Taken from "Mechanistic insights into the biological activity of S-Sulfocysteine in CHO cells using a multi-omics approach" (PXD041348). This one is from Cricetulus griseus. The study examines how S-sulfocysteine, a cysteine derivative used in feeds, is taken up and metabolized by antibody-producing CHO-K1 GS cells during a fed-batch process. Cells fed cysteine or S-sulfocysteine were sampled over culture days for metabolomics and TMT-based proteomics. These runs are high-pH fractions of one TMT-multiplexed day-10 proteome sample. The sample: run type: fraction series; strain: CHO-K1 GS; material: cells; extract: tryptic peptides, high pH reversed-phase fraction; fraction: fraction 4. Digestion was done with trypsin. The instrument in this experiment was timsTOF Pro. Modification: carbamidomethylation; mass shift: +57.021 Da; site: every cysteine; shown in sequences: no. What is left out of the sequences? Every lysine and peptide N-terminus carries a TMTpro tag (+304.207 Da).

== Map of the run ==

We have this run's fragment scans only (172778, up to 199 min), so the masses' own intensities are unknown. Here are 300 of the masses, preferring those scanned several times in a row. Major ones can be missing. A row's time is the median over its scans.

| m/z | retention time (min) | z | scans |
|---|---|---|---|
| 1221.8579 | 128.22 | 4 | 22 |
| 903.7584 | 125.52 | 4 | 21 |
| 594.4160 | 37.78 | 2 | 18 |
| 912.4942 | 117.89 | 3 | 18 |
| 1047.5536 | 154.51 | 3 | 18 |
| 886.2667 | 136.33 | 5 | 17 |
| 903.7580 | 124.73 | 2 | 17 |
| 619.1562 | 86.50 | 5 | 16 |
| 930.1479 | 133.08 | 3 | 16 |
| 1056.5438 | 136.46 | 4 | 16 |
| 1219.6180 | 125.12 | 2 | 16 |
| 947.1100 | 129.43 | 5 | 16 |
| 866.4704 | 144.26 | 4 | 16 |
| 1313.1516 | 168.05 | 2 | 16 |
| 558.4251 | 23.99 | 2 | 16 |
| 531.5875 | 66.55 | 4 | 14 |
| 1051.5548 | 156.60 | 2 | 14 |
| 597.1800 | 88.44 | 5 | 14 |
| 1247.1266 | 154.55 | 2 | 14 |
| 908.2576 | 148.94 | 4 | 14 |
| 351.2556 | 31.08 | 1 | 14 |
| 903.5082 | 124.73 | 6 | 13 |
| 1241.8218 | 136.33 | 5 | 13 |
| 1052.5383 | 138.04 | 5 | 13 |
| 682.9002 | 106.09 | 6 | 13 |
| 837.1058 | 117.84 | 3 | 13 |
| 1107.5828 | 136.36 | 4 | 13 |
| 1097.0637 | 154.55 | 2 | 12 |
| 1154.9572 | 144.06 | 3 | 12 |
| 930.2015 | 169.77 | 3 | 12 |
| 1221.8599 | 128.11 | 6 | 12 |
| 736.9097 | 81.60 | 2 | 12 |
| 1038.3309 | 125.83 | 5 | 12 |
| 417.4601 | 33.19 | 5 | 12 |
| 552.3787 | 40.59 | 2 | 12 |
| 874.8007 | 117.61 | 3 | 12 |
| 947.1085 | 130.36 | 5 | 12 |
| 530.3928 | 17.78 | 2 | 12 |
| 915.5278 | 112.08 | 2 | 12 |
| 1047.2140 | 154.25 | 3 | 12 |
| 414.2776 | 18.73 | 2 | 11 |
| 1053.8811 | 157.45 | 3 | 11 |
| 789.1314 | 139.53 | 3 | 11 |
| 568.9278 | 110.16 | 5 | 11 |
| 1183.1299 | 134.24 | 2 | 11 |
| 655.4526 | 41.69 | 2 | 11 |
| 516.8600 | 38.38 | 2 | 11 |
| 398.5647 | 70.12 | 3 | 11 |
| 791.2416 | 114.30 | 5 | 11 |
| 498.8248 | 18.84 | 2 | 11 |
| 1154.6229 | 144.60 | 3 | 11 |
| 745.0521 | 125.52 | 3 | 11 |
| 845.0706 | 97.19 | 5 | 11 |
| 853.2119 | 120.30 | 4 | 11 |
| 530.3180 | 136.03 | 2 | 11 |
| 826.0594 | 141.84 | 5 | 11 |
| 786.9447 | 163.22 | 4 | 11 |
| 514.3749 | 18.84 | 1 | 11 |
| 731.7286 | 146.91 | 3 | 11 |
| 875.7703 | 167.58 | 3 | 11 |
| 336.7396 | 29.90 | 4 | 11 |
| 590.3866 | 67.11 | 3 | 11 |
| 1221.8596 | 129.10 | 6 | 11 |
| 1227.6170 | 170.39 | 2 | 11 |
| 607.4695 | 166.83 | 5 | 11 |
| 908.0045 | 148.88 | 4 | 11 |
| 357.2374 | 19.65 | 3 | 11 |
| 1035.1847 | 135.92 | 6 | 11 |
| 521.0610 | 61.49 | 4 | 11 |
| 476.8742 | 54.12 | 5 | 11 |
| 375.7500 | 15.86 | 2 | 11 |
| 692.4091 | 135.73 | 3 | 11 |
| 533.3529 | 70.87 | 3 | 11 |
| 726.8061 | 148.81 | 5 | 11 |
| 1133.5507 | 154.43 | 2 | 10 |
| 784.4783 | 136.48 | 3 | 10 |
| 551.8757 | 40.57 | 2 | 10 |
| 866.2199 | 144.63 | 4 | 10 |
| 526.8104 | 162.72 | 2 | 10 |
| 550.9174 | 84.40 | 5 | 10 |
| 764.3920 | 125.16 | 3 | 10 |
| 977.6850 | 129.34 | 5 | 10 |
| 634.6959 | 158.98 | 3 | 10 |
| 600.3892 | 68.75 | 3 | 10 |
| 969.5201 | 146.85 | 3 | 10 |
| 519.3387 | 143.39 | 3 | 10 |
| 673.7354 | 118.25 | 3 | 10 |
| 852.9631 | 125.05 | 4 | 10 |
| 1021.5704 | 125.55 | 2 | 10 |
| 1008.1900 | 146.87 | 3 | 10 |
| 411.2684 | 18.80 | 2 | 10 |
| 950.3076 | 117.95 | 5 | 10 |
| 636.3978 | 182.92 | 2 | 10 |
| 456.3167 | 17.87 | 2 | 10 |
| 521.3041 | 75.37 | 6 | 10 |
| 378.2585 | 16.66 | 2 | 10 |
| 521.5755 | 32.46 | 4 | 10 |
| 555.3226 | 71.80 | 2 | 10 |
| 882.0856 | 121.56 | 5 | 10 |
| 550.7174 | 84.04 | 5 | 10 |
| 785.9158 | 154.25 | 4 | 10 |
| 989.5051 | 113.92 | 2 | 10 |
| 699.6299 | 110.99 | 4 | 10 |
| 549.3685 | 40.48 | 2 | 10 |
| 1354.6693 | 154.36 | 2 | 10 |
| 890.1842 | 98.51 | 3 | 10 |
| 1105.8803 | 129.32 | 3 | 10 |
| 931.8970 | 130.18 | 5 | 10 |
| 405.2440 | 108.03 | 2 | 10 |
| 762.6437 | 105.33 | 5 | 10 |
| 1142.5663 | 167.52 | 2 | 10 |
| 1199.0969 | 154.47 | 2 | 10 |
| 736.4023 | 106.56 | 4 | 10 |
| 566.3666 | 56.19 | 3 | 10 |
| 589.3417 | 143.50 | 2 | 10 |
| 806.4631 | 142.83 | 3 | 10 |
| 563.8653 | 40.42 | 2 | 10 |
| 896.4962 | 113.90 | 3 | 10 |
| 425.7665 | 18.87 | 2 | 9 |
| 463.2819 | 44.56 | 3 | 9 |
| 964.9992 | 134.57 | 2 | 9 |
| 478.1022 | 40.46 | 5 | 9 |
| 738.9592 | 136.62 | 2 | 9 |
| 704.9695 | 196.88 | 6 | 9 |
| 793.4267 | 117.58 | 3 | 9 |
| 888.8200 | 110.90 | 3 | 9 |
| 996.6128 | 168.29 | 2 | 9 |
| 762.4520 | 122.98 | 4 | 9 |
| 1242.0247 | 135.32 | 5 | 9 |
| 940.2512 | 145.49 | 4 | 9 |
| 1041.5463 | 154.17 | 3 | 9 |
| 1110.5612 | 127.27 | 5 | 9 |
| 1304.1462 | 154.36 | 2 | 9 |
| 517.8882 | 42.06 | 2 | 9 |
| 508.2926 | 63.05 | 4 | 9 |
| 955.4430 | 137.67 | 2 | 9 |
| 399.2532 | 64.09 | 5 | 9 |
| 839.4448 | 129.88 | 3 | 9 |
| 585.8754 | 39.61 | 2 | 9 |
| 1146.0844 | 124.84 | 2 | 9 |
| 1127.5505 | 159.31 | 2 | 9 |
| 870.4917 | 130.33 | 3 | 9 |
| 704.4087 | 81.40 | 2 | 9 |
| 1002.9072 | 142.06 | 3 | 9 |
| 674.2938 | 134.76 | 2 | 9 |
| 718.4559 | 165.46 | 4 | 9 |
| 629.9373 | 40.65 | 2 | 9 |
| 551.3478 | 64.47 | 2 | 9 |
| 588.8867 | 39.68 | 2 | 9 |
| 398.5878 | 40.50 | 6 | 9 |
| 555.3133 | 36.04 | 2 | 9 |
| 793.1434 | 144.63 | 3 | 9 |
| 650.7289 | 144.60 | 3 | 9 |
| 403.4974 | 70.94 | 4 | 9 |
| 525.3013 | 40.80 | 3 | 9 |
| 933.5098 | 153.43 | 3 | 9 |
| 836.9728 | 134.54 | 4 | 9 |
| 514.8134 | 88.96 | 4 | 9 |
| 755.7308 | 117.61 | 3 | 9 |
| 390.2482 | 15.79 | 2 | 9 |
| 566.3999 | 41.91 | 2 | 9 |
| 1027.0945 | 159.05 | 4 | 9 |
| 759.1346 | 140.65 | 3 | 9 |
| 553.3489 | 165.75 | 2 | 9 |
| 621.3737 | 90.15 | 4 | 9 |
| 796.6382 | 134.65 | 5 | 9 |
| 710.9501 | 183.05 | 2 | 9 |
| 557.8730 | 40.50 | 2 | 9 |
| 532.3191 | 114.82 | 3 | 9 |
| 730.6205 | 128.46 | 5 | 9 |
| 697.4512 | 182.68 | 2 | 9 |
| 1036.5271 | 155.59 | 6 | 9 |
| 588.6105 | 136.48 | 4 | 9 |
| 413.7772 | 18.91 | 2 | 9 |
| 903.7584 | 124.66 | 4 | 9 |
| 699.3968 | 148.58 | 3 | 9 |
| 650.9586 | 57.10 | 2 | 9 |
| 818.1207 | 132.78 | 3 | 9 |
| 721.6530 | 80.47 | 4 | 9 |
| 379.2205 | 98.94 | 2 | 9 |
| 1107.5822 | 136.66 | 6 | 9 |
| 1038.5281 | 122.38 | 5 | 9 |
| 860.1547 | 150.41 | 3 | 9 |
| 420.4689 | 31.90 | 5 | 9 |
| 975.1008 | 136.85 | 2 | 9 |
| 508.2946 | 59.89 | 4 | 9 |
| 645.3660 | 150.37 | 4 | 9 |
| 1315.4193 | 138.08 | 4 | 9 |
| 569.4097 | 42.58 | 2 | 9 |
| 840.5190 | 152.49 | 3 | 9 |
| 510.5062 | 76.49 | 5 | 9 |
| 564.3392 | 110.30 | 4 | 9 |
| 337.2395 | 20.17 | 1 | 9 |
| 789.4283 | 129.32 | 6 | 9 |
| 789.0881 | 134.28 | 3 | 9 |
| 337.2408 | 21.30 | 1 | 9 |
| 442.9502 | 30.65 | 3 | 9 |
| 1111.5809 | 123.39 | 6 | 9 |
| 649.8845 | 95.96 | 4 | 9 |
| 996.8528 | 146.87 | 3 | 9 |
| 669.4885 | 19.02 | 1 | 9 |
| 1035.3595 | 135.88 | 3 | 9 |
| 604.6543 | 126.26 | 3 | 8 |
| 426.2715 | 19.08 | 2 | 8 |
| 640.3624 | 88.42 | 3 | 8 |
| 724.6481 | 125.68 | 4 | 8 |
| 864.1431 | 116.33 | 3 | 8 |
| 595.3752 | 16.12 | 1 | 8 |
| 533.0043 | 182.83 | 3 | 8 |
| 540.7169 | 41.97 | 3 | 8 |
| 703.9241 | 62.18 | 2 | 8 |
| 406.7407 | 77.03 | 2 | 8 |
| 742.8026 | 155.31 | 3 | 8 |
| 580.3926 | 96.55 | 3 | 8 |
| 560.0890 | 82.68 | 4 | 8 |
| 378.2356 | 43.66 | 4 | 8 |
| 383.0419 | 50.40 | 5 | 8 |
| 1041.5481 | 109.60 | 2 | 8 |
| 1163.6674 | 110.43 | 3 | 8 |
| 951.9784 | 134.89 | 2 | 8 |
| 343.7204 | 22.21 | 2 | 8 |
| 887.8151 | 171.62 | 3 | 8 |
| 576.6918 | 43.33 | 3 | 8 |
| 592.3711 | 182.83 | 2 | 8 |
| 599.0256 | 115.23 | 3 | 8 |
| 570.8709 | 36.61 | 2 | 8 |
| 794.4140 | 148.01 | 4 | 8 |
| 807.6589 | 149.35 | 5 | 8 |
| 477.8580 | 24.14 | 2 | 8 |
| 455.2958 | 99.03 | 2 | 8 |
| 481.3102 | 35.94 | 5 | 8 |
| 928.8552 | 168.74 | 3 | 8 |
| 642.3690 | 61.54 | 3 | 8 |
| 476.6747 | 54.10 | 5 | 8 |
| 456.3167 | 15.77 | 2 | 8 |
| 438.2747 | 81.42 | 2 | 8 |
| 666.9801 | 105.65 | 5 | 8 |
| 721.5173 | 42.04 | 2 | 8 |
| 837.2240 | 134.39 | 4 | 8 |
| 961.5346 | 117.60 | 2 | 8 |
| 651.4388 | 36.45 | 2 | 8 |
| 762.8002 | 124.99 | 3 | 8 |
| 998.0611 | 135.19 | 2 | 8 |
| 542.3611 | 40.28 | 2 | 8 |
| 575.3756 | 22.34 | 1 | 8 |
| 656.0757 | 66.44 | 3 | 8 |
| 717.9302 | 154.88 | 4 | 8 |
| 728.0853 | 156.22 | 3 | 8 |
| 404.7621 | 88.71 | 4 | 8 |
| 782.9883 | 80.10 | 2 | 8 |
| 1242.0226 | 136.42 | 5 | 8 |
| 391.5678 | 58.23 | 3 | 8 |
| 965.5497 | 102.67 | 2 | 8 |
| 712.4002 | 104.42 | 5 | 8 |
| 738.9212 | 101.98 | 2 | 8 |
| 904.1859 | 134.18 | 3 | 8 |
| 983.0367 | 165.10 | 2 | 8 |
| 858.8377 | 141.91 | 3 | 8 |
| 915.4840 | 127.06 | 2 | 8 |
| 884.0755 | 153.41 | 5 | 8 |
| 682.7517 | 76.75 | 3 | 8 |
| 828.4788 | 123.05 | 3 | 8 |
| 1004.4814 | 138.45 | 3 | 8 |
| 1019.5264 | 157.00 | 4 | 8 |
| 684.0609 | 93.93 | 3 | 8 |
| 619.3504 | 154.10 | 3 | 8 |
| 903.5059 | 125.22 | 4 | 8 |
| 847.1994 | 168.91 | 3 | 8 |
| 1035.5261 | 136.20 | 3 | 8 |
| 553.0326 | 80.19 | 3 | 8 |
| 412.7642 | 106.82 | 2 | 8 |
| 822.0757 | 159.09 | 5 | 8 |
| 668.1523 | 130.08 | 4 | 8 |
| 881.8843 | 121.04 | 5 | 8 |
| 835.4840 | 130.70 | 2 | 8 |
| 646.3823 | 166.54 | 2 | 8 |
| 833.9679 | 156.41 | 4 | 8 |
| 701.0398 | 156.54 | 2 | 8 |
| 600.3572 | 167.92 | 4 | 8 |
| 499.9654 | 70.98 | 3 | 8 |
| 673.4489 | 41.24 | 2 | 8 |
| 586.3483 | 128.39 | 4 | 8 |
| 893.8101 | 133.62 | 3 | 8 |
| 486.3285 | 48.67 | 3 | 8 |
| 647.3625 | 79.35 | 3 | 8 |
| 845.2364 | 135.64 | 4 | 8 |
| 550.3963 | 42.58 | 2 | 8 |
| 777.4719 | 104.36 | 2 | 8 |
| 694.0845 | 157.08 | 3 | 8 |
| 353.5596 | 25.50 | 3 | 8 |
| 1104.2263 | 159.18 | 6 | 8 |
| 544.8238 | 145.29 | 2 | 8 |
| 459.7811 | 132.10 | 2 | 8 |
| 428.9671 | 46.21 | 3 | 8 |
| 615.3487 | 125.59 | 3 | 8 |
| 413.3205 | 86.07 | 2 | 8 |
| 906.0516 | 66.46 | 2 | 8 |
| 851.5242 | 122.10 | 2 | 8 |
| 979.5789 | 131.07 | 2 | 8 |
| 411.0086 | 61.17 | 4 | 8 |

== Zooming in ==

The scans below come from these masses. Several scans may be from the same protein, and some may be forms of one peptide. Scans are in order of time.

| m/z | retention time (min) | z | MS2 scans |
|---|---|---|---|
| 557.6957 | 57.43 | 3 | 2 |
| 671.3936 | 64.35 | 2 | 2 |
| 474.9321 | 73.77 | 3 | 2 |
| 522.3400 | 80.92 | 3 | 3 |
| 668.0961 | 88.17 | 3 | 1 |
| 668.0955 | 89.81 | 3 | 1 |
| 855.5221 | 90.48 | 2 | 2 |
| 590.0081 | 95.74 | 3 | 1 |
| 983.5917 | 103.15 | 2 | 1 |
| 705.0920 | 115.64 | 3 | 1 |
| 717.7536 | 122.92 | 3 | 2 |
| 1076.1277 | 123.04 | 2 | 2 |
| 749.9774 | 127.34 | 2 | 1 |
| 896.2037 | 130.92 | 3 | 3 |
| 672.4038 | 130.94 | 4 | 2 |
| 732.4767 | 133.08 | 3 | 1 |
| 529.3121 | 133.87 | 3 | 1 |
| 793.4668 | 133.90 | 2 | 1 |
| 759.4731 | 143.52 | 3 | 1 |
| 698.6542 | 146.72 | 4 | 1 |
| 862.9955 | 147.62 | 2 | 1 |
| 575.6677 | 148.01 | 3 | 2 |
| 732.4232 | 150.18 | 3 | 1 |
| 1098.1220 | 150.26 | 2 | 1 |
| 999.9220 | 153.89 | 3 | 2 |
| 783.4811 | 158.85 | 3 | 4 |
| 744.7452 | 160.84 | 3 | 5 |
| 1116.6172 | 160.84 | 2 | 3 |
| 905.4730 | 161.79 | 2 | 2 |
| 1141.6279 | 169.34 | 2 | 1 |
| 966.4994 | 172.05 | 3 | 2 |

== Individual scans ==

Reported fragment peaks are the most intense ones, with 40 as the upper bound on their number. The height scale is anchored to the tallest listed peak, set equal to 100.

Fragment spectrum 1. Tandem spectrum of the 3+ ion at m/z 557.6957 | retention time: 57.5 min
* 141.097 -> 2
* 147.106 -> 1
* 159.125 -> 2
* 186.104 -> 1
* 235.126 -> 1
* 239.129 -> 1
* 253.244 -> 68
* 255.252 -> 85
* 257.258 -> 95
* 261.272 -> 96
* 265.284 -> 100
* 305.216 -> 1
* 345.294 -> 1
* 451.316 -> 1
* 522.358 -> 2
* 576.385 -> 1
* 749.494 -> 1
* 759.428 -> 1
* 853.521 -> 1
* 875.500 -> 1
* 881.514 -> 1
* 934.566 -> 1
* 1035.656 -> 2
Assignment: KGQNLAK
Estimated probability: 0.85
Next best: anything else (confidence 0.15)
Peak annotations: y1+ (451.32), y2+ (522.36), y4+ (749.49), y6+ (934.57), whole tag (305.22)

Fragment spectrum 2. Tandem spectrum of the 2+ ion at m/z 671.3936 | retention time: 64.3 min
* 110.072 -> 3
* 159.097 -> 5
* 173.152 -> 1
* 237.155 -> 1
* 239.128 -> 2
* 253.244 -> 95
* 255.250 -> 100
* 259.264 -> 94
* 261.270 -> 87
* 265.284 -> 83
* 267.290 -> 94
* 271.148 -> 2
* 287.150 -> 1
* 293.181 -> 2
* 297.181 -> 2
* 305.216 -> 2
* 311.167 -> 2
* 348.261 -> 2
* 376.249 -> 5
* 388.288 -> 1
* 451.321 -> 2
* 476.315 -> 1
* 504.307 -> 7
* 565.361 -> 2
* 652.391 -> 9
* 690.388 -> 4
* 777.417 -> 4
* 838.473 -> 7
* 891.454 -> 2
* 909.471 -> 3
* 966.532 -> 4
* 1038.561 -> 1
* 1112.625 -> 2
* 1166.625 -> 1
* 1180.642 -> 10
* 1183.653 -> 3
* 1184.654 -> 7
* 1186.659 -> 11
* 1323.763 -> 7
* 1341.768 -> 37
Assignment: AGAWSNK
Estimated probability: 0.75
Next best: anything else (confidence 0.25)
Peak annotations: y1+ (451.32), y2+ (565.36), y3+ (652.39), y4+ (838.47), y6+ (966.53), b1+ (376.25), b3+ (504.31), b4+ (690.39), b5+ (777.42), b6+ (891.45), a1+ (348.26), a3+ (476.32), precursor+ (1341.77)

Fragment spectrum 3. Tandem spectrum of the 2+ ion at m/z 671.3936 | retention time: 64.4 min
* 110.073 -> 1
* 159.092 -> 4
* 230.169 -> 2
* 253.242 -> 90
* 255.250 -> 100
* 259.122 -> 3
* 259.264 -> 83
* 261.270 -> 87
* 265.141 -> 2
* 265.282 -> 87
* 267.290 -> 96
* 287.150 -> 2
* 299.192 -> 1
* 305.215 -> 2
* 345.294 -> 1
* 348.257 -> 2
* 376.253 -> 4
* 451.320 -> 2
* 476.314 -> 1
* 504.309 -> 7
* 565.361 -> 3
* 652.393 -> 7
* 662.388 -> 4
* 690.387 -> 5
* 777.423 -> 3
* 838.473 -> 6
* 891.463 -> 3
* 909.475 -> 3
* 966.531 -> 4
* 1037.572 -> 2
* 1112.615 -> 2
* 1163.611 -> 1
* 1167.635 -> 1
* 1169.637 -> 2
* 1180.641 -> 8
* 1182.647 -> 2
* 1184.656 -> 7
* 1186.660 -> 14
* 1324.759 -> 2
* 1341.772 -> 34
Assignment: AGAWSNK
Estimated probability: 0.80
Next best: anything else (confidence 0.20)
Peak annotations: y1+ (451.32), y2+ (565.36), y3+ (652.39), y4+ (838.47), y6+ (966.53), b1+ (376.25), b3+ (504.31), b4+ (690.39), b5+ (777.42), b6+ (891.46), a1+ (348.26), a3+ (476.31), precursor-H2O++ (662.39), precursor+ (1341.77), Imm-W (159.09), whole tag (305.22)

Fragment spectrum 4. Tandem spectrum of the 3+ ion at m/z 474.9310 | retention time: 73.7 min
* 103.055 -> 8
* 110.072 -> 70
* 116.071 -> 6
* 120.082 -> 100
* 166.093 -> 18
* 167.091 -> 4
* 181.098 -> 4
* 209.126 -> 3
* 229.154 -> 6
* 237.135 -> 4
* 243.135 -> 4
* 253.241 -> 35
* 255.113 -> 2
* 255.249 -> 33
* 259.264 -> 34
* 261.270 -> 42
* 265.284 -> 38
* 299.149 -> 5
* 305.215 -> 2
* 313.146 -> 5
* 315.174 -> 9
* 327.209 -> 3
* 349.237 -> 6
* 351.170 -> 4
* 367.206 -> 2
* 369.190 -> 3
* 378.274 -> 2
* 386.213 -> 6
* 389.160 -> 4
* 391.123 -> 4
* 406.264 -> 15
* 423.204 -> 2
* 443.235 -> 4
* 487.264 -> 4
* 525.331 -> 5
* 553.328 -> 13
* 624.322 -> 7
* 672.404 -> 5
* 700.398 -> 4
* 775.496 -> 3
Assignment: TFFVHTPNR
Estimated probability: 0.99
Peak annotations: y3+ (386.21), y4+ (487.26), y5+ (624.32), b1+ (406.26), b2+ (553.33), b3+ (700.40), y3-NH3+ (369.19), a1+ (378.27), a2+ (525.33), a3+ (672.40), int. VH (237.14), Imm-H (110.07), Imm-F (120.08), whole tag (305.22)

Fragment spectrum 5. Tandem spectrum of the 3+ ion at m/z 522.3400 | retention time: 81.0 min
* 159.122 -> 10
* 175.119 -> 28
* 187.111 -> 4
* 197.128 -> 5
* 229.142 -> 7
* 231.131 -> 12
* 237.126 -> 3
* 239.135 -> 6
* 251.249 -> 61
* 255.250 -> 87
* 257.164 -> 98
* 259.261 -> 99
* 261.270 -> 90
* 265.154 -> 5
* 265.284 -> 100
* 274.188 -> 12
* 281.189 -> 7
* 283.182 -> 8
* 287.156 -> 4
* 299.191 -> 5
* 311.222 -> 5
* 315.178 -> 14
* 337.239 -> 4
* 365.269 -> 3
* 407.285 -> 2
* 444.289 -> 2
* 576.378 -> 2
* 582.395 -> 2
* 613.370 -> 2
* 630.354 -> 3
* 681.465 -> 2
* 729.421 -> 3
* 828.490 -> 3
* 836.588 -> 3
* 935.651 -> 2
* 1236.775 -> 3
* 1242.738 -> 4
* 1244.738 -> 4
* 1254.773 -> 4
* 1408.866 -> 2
Assignment: KVVQLDVR
Estimated probability: 0.99
Peak annotations: y1+ (175.12), y2+ (274.19), y5+ (630.35), y6+ (729.42), y7+ (828.49), b2+ (836.59), b3+ (935.65), y2-NH3+ (257.16)

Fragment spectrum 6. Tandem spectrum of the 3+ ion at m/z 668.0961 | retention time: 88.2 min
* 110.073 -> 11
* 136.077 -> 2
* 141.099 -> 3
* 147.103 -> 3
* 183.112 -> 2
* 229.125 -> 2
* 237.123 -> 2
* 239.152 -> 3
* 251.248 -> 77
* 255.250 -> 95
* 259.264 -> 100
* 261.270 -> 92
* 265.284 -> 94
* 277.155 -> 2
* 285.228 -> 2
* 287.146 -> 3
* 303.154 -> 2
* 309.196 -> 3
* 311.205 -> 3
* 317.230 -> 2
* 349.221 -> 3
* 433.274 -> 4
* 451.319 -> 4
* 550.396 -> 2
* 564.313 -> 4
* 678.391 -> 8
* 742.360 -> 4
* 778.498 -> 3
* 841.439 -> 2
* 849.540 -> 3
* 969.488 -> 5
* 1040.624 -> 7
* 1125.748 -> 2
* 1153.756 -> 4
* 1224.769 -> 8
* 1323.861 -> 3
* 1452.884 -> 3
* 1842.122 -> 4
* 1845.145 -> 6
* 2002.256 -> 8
Assignment: KTTTIAVEVK
Estimated probability: 0.90
Peak annotations: y1+ (451.32), y2+ (550.40), y4+ (778.50), y5+ (849.54), b5+ (1153.76), b6+ (1224.77), b7+ (1323.86), b8+ (1452.88), a5+ (1125.75)

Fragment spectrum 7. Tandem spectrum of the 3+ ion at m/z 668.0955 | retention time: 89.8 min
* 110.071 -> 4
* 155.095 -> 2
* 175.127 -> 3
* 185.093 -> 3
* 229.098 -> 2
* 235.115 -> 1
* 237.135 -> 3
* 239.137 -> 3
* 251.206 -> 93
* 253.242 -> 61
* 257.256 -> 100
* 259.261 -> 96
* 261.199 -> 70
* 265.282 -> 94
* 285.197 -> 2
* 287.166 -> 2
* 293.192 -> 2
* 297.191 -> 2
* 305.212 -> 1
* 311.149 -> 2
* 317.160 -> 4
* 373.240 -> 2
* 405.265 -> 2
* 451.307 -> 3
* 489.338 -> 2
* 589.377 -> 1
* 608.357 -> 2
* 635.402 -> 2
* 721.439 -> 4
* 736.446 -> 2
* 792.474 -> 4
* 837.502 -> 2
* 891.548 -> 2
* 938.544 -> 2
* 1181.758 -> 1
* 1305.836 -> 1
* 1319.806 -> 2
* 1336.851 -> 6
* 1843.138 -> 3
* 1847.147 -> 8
Assignment: TTTIAVEVKK
Estimated probability: 0.90
Peak annotations: b3+ (608.36), b4+ (721.44), b5+ (792.47), b6+ (891.55), whole tag (305.21)

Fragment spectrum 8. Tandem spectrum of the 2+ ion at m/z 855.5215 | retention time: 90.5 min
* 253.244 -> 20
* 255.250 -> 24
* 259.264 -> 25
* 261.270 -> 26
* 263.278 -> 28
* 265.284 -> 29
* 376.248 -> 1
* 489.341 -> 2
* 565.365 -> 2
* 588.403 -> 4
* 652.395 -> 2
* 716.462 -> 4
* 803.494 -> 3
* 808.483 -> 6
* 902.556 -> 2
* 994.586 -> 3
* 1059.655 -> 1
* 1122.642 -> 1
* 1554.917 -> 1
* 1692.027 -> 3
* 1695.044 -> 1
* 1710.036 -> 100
Assignment: AIVQSVGVSGGK
Estimated probability: 0.90
Peak annotations: y3+ (565.37), y4+ (652.40), y6+ (808.48), y8+ (994.59), y9+ (1122.64), b1+ (376.25), b3+ (588.40), b4+ (716.46), b5+ (803.49), b6+ (902.56), precursor+ (1710.04)

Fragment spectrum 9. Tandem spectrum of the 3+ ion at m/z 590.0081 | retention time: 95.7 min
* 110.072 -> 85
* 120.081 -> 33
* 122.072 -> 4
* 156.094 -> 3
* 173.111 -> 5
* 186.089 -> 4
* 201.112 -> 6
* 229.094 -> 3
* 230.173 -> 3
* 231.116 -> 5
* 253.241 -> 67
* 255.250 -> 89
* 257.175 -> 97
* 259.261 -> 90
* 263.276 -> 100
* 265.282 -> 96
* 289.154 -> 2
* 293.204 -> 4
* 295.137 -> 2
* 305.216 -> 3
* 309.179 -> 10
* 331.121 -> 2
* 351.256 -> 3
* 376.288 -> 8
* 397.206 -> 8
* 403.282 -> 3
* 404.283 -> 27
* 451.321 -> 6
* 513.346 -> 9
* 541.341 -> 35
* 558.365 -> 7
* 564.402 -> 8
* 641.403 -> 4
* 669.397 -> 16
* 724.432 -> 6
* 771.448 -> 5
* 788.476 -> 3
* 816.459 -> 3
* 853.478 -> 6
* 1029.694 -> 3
Assignment: VHQFVECLK
Estimated probability: 0.99
Peak annotations: y1+ (451.32), y2+ (564.40), y3+ (724.43), y4+ (853.48), b1+ (404.28), b2+ (541.34), b3+ (669.40), b4+ (816.46), a1+ (376.29), a2+ (513.35), a3+ (641.40), a4+ (788.48), Imm-H (110.07), Imm-F (120.08), whole tag (305.22)

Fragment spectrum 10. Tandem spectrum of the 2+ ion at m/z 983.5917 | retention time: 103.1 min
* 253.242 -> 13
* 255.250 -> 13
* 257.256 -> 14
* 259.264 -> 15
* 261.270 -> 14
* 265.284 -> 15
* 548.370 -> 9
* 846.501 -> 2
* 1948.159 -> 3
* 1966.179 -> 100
Assignment: LQTQASATVTIPK
Estimated probability: 0.60
Next best: anything else (confidence 0.40)
Peak annotations: y2+ (548.37), b5+ (846.50), precursor+ (1966.18)

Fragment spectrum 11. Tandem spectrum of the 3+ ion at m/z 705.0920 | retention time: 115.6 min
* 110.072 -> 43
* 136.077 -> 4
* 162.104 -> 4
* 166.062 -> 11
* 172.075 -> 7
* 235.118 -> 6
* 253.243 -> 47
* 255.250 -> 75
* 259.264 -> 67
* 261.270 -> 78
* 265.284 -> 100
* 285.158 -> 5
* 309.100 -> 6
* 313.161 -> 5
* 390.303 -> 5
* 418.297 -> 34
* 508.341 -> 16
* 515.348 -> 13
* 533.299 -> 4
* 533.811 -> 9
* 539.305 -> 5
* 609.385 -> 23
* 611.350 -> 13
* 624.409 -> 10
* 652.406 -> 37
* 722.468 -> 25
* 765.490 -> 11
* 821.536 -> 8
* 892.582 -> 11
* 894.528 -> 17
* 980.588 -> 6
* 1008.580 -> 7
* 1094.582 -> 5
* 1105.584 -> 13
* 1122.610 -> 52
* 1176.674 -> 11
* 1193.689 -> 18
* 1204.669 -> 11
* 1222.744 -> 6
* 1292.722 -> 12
Assignment: LPHIENGGVAVLTGK
Estimated probability: 0.99
Peak annotations: y2+ (508.34), y3+ (609.39), y4+ (722.47), y5+ (821.54), y6+ (892.58), b1+ (418.30), b2+ (515.35), b3+ (652.41), b4+ (765.49), b5+ (894.53), b6+ (1008.58), b7++ (533.30), b8+ (1122.61), b9++ (611.35), b10+ (1292.72), b8-NH3+ (1105.58), b9-NH3+ (1204.67), a1+ (390.30), a3+ (624.41), int. PH (235.12), Imm-H (110.07)

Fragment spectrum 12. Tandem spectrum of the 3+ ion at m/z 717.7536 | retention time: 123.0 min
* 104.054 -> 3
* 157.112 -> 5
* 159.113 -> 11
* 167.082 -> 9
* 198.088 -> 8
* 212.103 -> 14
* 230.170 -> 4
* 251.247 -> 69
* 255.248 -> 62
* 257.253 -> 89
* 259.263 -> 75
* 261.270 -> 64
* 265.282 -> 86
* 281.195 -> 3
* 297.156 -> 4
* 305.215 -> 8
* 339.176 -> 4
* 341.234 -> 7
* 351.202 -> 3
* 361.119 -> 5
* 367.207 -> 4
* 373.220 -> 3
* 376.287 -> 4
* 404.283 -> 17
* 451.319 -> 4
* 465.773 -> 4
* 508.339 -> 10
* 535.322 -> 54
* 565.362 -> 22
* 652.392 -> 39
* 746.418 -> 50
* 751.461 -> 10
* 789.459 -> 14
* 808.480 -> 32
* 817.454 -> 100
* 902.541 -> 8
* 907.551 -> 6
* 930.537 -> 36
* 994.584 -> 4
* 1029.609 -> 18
Compared with scan 8, the neutral mass is about 441.21 Da heavier. Recurring here: scan 8's y3+, y4+, y6+ and y8+. Shifted by that mass: that scan's b1+ to 817.45 (b5+ here), b3+ to 1029.61 (b7+ here).
Assignment: VMPNAIVQSVGVSGGK
Estimated probability: 0.99
Peak annotations: y1+ (451.32), y2+ (508.34), y3+ (565.36), y4+ (652.39), y5+ (751.46), y6+ (808.48), y7+ (907.55), y8+ (994.58), b1+ (404.28), b2+ (535.32), b4+ (746.42), b5+ (817.45), b6+ (930.54), b7+ (1029.61), a1+ (376.29), a5+ (789.46), a6+ (902.54), int. PN (212.10), Imm-M (104.05), whole tag (305.22)

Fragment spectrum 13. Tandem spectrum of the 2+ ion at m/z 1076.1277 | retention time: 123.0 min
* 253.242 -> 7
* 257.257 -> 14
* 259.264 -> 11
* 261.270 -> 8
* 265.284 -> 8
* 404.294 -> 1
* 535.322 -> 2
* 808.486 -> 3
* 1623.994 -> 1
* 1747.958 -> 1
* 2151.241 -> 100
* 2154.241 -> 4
Assignment: VMPNAIVQSVGVSGGK
Estimated probability: 0.60
Next best: anything else (confidence 0.40)
Peak annotations: y6+ (808.49), y15+ (1747.96), b2+ (535.32), precursor+ (2151.24)

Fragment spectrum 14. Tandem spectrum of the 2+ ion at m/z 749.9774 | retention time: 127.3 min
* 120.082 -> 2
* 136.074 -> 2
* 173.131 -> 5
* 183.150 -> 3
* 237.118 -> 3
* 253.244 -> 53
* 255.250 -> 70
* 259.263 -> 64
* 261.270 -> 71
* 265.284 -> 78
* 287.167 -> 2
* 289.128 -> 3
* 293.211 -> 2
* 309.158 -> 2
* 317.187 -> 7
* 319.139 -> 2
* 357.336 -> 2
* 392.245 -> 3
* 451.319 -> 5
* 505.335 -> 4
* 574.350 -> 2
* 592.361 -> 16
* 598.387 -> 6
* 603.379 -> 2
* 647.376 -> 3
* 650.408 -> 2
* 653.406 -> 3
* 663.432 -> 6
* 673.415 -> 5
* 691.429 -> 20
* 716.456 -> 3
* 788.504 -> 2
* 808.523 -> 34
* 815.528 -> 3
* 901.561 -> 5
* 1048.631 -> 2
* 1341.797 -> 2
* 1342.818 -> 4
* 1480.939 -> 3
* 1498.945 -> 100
Assignment: SISVPIFK
Estimated probability: 0.99
Peak annotations: y1+ (451.32), y2+ (598.39), y4+ (808.52), b1+ (392.25), b3+ (592.36), b4+ (691.43), b6+ (901.56), b7+ (1048.63), b3-H2O+ (574.35), b4-H2O+ (673.42), a4+ (663.43), precursor+ (1498.95), Imm-F (120.08)

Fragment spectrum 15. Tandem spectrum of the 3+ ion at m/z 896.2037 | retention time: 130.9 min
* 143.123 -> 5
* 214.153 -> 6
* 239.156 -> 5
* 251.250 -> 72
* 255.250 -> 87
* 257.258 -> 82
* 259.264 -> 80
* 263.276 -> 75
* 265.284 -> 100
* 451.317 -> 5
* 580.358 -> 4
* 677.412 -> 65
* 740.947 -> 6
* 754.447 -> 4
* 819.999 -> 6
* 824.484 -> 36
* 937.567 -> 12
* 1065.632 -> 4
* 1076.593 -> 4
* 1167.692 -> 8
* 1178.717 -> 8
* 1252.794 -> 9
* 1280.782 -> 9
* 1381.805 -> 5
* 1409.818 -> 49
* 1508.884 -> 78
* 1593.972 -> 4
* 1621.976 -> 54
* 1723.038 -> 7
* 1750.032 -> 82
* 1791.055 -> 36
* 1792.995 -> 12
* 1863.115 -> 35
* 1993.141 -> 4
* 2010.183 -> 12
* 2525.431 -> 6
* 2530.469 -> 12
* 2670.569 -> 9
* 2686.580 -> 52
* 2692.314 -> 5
Assignment: KSQASGIEVIQLFPEK
Estimated probability: 0.99
Peak annotations: y1+ (451.32), y2+ (580.36), y3+ (677.41), y4+ (824.48), y5+ (937.57), y6+ (1065.63), y7+ (1178.72), b6+ (1167.69), b7+ (1280.78), b8+ (1409.82), b9+ (1508.88), b10+ (1621.98), b11+ (1750.03), b12+ (1863.12), b13+ (2010.18), b13-NH3+ (1993.14), a10+ (1593.97), precursor+ (2686.58)

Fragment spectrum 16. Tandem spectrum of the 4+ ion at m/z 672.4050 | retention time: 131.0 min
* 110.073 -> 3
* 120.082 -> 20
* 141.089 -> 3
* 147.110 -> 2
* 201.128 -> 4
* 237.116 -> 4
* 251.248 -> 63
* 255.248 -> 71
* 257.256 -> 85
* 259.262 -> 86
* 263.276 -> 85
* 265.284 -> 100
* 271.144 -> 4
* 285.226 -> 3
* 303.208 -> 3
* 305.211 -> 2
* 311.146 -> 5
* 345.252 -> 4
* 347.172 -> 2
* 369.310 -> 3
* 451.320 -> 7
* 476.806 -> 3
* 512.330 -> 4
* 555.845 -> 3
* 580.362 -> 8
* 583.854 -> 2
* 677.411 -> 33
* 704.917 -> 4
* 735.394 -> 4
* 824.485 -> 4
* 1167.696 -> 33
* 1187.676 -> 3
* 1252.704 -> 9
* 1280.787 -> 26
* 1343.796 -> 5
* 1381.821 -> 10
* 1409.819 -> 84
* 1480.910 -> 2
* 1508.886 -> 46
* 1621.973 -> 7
The same neutral mass as scan 15, at another charge and at about the same time. Recurring here: scan 15's b7+, b8+, b9+, b10+, y1+, y2+, y3+ and y4+.
Assignment: KSQASGIEVIQLFPEK
Estimated probability: 0.99
Peak annotations: y1+ (451.32), y2+ (580.36), y3+ (677.41), y4+ (824.49), b3++ (476.81), b4++ (512.33), b5++ (555.85), b6+ (1167.70), b7+ (1280.79), b8+ (1409.82), b9+ (1508.89), b10+ (1621.97), a8+ (1381.82), precursor++ (1343.80), Imm-F (120.08)

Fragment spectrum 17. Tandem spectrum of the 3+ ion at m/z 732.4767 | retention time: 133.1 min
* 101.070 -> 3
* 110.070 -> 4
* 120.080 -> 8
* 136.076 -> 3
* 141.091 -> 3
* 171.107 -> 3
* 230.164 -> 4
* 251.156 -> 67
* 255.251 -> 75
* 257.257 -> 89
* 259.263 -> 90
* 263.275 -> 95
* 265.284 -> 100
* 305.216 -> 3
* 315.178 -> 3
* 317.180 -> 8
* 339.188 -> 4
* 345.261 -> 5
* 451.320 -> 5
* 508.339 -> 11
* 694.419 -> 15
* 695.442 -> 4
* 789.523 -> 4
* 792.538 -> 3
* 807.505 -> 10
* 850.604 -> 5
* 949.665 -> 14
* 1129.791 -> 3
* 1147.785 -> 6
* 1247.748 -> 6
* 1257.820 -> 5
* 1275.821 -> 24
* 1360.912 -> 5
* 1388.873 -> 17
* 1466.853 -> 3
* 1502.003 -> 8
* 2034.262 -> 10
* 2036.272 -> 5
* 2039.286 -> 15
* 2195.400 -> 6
Assignment: IKVPTQIIWGK
Estimated probability: 0.90
Peak annotations: y1+ (451.32), y2+ (508.34), y3+ (694.42), y4+ (807.51), b2+ (850.60), b3+ (949.67), b5+ (1147.79), b6+ (1275.82), b8+ (1502.00), b6-H2O+ (1257.82), precursor+ (2195.40), Imm-Q (101.07), whole tag (305.22)

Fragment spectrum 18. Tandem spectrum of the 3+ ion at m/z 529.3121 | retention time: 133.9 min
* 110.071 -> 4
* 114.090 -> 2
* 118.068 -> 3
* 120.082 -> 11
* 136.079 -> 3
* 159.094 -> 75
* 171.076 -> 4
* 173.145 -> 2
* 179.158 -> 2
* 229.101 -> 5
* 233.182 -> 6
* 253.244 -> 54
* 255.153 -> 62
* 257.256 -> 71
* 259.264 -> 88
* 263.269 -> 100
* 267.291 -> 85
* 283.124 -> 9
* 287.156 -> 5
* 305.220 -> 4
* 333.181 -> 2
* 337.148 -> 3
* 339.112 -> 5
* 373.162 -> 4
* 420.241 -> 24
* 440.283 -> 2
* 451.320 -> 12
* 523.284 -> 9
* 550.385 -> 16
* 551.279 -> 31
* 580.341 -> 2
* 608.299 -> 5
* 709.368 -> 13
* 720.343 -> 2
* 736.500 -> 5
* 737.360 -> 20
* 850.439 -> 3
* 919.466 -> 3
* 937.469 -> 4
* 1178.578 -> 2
Assignment: DMWLSVVK
Estimated probability: 0.99
Peak annotations: y1+ (451.32), y2+ (550.39), y4+ (736.50), b1+ (420.24), b2+ (551.28), b3+ (737.36), b4+ (850.44), b5+ (937.47), b5-H2O+ (919.47), a2+ (523.28), a3+ (709.37), Imm-W (159.09)

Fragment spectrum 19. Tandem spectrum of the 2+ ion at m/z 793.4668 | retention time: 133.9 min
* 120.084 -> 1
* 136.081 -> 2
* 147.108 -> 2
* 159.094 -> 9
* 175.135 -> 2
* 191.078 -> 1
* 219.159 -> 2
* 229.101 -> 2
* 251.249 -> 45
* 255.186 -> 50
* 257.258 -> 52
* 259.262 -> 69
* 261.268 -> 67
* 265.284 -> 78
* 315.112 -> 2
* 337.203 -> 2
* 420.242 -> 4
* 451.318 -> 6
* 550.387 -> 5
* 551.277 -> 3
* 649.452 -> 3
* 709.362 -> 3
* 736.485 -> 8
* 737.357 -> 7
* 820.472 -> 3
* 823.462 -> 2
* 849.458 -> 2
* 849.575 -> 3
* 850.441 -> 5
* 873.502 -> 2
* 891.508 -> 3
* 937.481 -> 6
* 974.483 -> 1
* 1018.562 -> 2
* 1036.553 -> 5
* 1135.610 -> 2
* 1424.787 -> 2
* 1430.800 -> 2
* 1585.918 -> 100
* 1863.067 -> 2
Same neutral mass as scan 18, in a different charge state and at about the same time. The peaks in common include scan 18's b1+, b2+, b3+, b4+, b5+, y1+, y2+ and y4+.
Assignment: DMWLSVVK
Estimated probability: 0.90
Peak annotations: y1+ (451.32), y2+ (550.39), y3+ (649.45), y4+ (736.49), y5+ (849.58), b1+ (420.24), b2+ (551.28), b3+ (737.36), b4+ (850.44), b5+ (937.48), b6+ (1036.55), b7+ (1135.61), a3+ (709.36), precursor+ (1585.92), Imm-W (159.09)

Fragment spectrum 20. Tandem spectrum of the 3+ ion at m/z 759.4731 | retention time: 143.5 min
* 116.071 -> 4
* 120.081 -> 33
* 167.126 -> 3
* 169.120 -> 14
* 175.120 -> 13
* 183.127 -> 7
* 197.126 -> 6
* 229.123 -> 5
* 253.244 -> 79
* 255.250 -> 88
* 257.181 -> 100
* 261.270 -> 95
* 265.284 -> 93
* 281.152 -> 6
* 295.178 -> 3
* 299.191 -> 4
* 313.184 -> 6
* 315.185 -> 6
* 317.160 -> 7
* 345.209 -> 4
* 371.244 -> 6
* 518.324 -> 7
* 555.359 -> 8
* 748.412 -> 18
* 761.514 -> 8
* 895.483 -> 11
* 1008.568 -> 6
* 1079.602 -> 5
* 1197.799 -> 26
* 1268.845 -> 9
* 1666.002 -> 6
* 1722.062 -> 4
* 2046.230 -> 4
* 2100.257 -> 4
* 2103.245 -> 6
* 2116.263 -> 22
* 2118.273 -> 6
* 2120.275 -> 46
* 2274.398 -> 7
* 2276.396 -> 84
Assignment: NVTEFLAPLKPVAIR
Estimated probability: 0.99
Peak annotations: y1+ (175.12), y5+ (555.36), y8+ (1197.80), y9+ (1268.85), b2+ (518.32), b4+ (748.41), b5+ (895.48), b6+ (1008.57), b7+ (1079.60), b10+ (1722.06), precursor+ (2276.40), Imm-F (120.08)

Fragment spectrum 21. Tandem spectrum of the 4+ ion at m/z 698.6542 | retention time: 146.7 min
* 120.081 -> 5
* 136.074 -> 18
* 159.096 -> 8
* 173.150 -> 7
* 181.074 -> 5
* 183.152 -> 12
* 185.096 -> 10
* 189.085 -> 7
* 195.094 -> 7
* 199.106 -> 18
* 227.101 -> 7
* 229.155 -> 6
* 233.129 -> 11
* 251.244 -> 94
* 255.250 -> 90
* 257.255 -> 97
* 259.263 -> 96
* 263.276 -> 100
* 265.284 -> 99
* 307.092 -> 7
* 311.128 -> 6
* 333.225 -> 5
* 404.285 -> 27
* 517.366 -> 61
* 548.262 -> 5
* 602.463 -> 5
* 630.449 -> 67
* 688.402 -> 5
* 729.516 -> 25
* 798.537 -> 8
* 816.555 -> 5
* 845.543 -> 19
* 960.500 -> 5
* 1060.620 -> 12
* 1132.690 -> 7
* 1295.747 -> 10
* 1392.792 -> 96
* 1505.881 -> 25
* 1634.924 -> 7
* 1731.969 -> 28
Assignment: VLIVSEDPELPYMRPPLSK
Estimated probability: 0.99
Peak annotations: y5+ (845.54), y7+ (1132.69), y8+ (1295.75), y9+ (1392.79), y10+ (1505.88), y11+ (1634.92), y12+ (1731.97), b1+ (404.29), b2+ (517.37), b3+ (630.45), b4+ (729.52), b5+ (816.56), b7+ (1060.62), y9-NH3++ (688.40), b5-H2O+ (798.54), a3+ (602.46), int. PYMR (548.26), Imm-Y (136.07)

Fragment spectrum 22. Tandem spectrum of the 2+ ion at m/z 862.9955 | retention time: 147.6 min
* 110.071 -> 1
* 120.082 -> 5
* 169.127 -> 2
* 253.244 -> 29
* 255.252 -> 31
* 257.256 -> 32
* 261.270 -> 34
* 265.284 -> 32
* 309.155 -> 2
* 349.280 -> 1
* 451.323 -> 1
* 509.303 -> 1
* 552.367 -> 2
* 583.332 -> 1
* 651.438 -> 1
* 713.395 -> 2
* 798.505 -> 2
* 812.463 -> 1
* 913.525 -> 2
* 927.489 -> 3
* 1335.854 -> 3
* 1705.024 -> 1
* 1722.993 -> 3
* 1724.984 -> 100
Assignment: GFGFVDFVTK
Estimated probability: 0.90
Peak annotations: y1+ (451.32), y2+ (552.37), y3+ (651.44), y4+ (798.51), y5+ (913.53), b2+ (509.30), b4+ (713.40), b5+ (812.46), b6+ (927.49), precursor+ (1724.98), Imm-F (120.08)

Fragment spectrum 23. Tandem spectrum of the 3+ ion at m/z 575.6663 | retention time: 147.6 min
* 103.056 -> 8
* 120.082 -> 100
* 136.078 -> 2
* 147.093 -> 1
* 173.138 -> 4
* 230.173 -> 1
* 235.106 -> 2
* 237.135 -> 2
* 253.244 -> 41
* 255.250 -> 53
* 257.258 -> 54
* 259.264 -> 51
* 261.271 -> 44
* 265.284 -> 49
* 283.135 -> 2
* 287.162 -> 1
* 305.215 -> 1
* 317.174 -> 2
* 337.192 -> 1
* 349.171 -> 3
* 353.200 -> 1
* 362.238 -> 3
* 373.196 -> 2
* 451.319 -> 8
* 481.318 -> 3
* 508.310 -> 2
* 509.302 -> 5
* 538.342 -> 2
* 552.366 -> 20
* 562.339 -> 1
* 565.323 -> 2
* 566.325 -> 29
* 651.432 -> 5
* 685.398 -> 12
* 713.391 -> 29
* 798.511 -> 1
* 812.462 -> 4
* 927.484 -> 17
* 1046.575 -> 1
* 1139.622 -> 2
Same neutral mass as scan 22, in a different charge state and at about the same time. Recurring here: scan 22's b2+, b4+, b5+, b6+, y1+, y2+, y3+ and y4+.
Assignment: GFGFVDFVTK
Estimated probability: 0.99
Peak annotations: y1+ (451.32), y2+ (552.37), y3+ (651.43), y4+ (798.51), b1+ (362.24), b2+ (509.30), b3+ (566.33), b4+ (713.39), b5+ (812.46), b6+ (927.48), a4+ (685.40), Imm-F (120.08), whole tag (305.22)

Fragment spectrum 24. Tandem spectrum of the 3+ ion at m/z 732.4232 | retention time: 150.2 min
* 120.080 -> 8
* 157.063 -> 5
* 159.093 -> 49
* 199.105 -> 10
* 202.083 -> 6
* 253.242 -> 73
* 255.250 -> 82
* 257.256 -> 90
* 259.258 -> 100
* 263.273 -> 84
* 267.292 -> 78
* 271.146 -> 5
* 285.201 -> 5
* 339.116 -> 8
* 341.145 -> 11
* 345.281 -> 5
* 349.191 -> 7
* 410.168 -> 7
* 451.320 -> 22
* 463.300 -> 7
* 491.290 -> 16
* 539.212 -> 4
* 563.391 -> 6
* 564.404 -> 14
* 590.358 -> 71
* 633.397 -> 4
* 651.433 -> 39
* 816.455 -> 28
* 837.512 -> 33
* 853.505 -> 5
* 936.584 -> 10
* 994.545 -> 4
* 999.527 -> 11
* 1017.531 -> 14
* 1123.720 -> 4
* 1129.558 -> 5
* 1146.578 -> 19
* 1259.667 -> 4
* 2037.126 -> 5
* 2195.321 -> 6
Assignment: WVPENSEIVWSIK
Estimated probability: 0.90
Peak annotations: y1+ (451.32), y2+ (564.40), y3+ (651.43), y4+ (837.51), y5+ (936.58), b1+ (491.29), b2+ (590.36), b4+ (816.46), b6+ (1017.53), b7+ (1146.58), b8+ (1259.67), b6-H2O+ (999.53), b7-NH3+ (1129.56), a1+ (463.30), int. PEN (341.15), Imm-W (159.09)

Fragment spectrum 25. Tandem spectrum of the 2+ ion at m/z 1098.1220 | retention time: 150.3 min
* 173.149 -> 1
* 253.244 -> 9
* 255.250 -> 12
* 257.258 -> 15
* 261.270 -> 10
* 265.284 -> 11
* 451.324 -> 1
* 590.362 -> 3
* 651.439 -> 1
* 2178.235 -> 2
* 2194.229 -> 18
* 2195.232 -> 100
Same neutral mass as scan 24, at another charge and at about the same time. Recurring here: scan 24's b2+, y1+ and y3+.
Assignment: WVPENSEIVWSIK
Estimated probability: 0.90
Peak annotations: y1+ (451.32), y3+ (651.44), b2+ (590.36), precursor+ (2195.23)

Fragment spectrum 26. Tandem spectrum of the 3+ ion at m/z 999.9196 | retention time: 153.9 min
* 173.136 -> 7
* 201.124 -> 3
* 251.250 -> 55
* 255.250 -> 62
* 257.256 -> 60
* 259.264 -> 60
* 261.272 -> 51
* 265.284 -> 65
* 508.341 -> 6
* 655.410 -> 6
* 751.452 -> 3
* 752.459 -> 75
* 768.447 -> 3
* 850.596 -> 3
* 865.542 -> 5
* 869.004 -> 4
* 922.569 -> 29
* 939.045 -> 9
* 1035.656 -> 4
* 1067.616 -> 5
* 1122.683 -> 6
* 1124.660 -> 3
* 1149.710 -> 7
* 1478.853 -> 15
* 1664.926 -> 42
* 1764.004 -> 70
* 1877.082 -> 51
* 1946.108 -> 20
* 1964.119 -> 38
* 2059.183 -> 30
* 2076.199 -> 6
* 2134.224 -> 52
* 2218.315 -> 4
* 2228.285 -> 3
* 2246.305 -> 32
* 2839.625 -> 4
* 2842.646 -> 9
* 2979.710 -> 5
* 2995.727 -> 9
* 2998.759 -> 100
Assignment: QEGVKVMPNAIVQSVGVSGGK via the M+1 peak
Estimated probability: 0.30
Next best: PHLRNLFFRISYLIQMNVK (confidence 0.10); anything else (confidence 0.60)
More than one sequence is compatible with the scan.
Peak annotations (best match): y2+ (508.34), y5+ (751.45), b16+ (2246.31), b16-H2O+ (2228.29), y5+ iso1 (752.46)

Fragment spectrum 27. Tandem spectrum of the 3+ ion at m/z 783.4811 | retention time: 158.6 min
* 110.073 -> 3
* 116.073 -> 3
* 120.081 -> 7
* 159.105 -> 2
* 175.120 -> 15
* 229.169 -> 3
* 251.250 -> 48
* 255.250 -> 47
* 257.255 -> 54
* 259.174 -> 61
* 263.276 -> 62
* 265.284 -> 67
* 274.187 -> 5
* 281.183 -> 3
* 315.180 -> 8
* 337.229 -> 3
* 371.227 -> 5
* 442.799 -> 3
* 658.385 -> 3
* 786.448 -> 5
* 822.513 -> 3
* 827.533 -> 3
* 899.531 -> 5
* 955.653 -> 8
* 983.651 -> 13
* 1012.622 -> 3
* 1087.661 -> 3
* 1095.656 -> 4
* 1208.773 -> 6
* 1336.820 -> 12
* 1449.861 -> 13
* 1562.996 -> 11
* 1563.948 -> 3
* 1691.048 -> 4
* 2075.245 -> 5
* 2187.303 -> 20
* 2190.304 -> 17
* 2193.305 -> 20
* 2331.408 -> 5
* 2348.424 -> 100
Assignment: FKVPQQILQGLVDVR
Estimated probability: 0.99
Peak annotations: y1+ (175.12), y2+ (274.19), y6+ (658.39), y7+ (786.45), y8+ (899.53), y9+ (1012.62), b2++ (442.80), b3+ (983.65), b5+ (1208.77), b6+ (1336.82), b8+ (1563.00), b9+ (1691.05), b13+ (2075.25), b14++ (1087.66), a3+ (955.65), precursor+ (2348.42), Imm-F (120.08)

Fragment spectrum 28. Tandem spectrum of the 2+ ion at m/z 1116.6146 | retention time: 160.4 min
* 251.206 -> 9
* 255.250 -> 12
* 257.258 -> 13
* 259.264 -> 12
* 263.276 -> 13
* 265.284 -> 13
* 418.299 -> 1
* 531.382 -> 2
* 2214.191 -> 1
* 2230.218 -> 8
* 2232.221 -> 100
Assignment: ILPEYLSNWTMEK
Estimated probability: 0.60
Next best: anything else (confidence 0.40)
Peak annotations: b1+ (418.30), b2+ (531.38), precursor+ (2232.22)

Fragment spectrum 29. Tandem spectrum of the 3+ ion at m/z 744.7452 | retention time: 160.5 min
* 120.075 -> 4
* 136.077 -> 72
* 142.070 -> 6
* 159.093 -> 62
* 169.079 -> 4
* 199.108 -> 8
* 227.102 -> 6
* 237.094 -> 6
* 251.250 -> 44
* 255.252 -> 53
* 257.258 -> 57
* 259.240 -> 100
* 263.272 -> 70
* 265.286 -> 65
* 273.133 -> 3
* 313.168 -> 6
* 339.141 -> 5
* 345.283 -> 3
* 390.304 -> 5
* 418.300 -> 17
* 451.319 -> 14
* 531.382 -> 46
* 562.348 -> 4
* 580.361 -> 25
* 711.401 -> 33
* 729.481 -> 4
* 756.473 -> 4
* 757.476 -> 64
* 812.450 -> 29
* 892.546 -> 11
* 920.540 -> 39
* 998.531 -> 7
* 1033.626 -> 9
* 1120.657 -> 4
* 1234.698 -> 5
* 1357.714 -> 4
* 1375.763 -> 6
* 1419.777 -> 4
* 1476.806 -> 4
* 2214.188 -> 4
Assignment: ILPEYLSNWTMEK
Estimated probability: 0.99
Peak annotations: y1+ (451.32), y2+ (580.36), y3+ (711.40), y4+ (812.45), y5+ (998.53), b1+ (418.30), b2+ (531.38), b4+ (757.48), b5+ (920.54), b6+ (1033.63), b7+ (1120.66), b8+ (1234.70), y2-H2O+ (562.35), a1+ (390.30), a4+ (729.48), a5+ (892.55), int. PE-CO (199.11), int. PE (227.10), Imm-Y (136.08), Imm-W (159.09)

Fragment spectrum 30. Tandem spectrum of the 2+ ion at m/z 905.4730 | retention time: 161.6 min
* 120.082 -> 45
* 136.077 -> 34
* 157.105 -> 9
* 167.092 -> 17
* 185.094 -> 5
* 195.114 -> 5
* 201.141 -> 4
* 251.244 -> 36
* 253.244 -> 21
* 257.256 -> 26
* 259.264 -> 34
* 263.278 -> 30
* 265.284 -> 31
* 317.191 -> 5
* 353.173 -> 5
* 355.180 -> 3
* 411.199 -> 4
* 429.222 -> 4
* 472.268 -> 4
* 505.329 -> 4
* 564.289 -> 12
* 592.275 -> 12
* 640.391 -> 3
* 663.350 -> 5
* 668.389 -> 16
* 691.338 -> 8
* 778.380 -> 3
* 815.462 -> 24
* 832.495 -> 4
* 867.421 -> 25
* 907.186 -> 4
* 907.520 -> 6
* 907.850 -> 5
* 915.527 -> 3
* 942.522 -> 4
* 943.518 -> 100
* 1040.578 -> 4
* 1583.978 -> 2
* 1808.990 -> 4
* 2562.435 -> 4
Assignment: SIYFQPPSFYVSA
Estimated probability: 0.75
Next best: anything else (confidence 0.25)
Peak annotations: y8+ (867.42), b2+ (505.33), b3+ (668.39), b4+ (815.46), b5+ (943.52), b6+ (1040.58), a3+ (640.39), a5+ (915.53), int. PP (195.11), int. PPSFY (592.28), int. PPSFYV (691.34), Imm-F (120.08), Imm-Y (136.08)

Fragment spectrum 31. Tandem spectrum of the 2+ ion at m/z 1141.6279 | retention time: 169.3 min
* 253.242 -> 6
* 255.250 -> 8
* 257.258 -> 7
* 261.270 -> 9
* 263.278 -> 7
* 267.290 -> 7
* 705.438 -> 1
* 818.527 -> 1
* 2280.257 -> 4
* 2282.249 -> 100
Assignment: SITVIGGGFLGSELACALGR
Estimated probability: 0.60
Next best: anything else (confidence 0.40)
Peak annotations: b4+ (705.44), b5+ (818.53), precursor+ (2282.25)

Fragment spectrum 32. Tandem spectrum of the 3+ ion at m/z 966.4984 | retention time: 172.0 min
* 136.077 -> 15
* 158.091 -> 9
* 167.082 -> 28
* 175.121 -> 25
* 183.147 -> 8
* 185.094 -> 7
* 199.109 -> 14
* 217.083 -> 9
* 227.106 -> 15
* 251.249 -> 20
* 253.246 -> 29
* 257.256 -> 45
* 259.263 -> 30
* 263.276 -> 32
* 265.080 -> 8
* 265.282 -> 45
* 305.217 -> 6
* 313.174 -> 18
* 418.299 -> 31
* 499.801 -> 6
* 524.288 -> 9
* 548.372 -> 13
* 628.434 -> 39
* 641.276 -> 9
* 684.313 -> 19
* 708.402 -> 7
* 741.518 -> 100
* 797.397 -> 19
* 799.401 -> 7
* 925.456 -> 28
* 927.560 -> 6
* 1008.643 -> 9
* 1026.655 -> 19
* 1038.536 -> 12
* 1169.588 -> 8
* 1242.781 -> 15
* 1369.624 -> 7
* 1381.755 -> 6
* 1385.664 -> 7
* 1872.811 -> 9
Assignment: IPLIPSTPEEMSEMLQLCSYVR
Estimated probability: 0.99
Peak annotations: y1+ (175.12), y4+ (524.29), y5+ (684.31), y6+ (797.40), y7+ (925.46), y8+ (1038.54), y9+ (1169.59), y11+ (1385.66), b1+ (418.30), b3+ (628.43), b4+ (741.52), b7+ (1026.66), y1-NH3+ (158.09), b7-H2O+ (1008.64), int. PS-H2O (167.08), int. PS (185.09), int. TP (199.11), int. SE (217.08), int. PSTPEE (641.28), Imm-Y (136.08), whole tag (305.22)

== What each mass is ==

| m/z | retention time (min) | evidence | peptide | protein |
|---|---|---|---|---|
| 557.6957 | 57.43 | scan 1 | KGQNLAK | Hdlbp |
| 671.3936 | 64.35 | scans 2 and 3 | AGAWSNK (uncertain) | Hdlbp, if the peptide is right |
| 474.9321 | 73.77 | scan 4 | TFFVHTPNR | 3-phosphoinositide-dependent protein kinase 1 (A0A061HXS2) |
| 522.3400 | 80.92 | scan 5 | KVVQLDVR | Apoptosis-inducing factor 1, mitochondrial (A0A061HZ30) |
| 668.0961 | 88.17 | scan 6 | KTTTIAVEVK | Hdlbp |
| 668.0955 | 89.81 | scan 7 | TTTIAVEVKK | Hdlbp |
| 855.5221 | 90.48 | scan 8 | AIVQSVGVSGGK | Apoptosis-inducing factor 1, mitochondrial (A0A061HZ30) |
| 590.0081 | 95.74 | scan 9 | VHQFVECLK | Abhd6 |
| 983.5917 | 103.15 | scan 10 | LQTQASATVTIPK (uncertain) | Hdlbp, if the peptide is right |
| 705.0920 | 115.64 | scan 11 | LPHIENGGVAVLTGK | Apoptosis-inducing factor 1, mitochondrial (A0A061HZ30) |
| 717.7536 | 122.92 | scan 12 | VMPNAIVQSVGVSGGK | Apoptosis-inducing factor 1, mitochondrial (A0A061HZ30) |
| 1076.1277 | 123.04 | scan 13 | VMPNAIVQSVGVSGGK (uncertain) | Apoptosis-inducing factor 1, mitochondrial (A0A061HZ30), if the peptide is right |
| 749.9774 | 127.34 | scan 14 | SISVPIFK | Hdlbp |
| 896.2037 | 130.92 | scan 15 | KSQASGIEVIQLFPEK | Apoptosis-inducing factor 1, mitochondrial (A0A061HZ30) |
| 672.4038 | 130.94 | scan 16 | KSQASGIEVIQLFPEK | Apoptosis-inducing factor 1, mitochondrial (A0A061HZ30) |
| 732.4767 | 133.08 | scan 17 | IKVPTQIIWGK | Abhd6 |
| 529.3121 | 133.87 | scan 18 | DMWLSVVK | Abhd6 |
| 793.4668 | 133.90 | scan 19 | DMWLSVVK | Abhd6 |
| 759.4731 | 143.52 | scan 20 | NVTEFLAPLKPVAIR | Rbm19 |
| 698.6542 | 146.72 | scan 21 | VLIVSEDPELPYMRPPLSK | Apoptosis-inducing factor 1, mitochondrial (A0A061HZ30) |
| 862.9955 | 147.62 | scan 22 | GFGFVDFVTK | Rbm19 |
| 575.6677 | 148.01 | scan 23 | GFGFVDFVTK | Rbm19 |
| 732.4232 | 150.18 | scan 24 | WVPENSEIVWSIK | AP-1 complex subunit mu-1-like protein (A0A061IMF9) |
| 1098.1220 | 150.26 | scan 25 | WVPENSEIVWSIK | AP-1 complex subunit mu-1-like protein (A0A061IMF9) |
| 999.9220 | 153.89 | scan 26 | QEGVKVMPNAIVQSVGVSGGK via the M+1 peak (only a guess) | Apoptosis-inducing factor 1, mitochondrial (A0A061HZ30), if the peptide is right |
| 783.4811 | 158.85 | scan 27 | FKVPQQILQGLVDVR | Abhd6 |
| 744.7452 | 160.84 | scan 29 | ILPEYLSNWTMEK | Apoptosis-inducing factor 1, mitochondrial (A0A061HZ30) |
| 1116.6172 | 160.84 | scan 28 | ILPEYLSNWTMEK (uncertain) | Apoptosis-inducing factor 1, mitochondrial (A0A061HZ30), if the peptide is right |
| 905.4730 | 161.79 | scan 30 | SIYFQPPSFYVSA (uncertain) | Apoptosis-inducing factor 1, mitochondrial (A0A061HZ30), if the peptide is right |
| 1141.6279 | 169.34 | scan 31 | SITVIGGGFLGSELACALGR (uncertain) | Apoptosis-inducing factor 1, mitochondrial (A0A061HZ30), if the peptide is right |
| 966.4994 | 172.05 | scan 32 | IPLIPSTPEEMSEMLQLCSYVR | Abhd6 |

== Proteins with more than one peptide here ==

- Scans 1, 6, 7 and 14: 4 peptides of Vigilin (Hdlbp, G3H4V0). These scans cover residues 294-304, 383-389 and 583-590 of its 1268 residues. Scans 2, 3 and 10 may belong here too.
- Scans 5, 8, 11, 12, 15, 16, 21 and 29: 7 peptides of Apoptosis-inducing factor 1, mitochondrial (H671_xg19977, A0A061HZ30). These scans cover residues 179-197, 237-259, 342-357, 363-375 and 383-398 of its 633 residues. Scans 13, 26, 28, 30 and 31 may belong here too.
- Scans 9, 17, 18, 19, 27 and 32: 5 peptides of Monoacylglycerol lipase ABHD6 (Abhd6, A0A9J7F095). These scans cover residues 137-144, 180-188, 252-288 and 318-328 of its 389 residues.
- Scans 20, 22 and 23: 2 peptides of Probable RNA-binding protein 19 (Rbm19, G3GU41). These scans cover residues 308-322 and 868-877 of its 954 residues.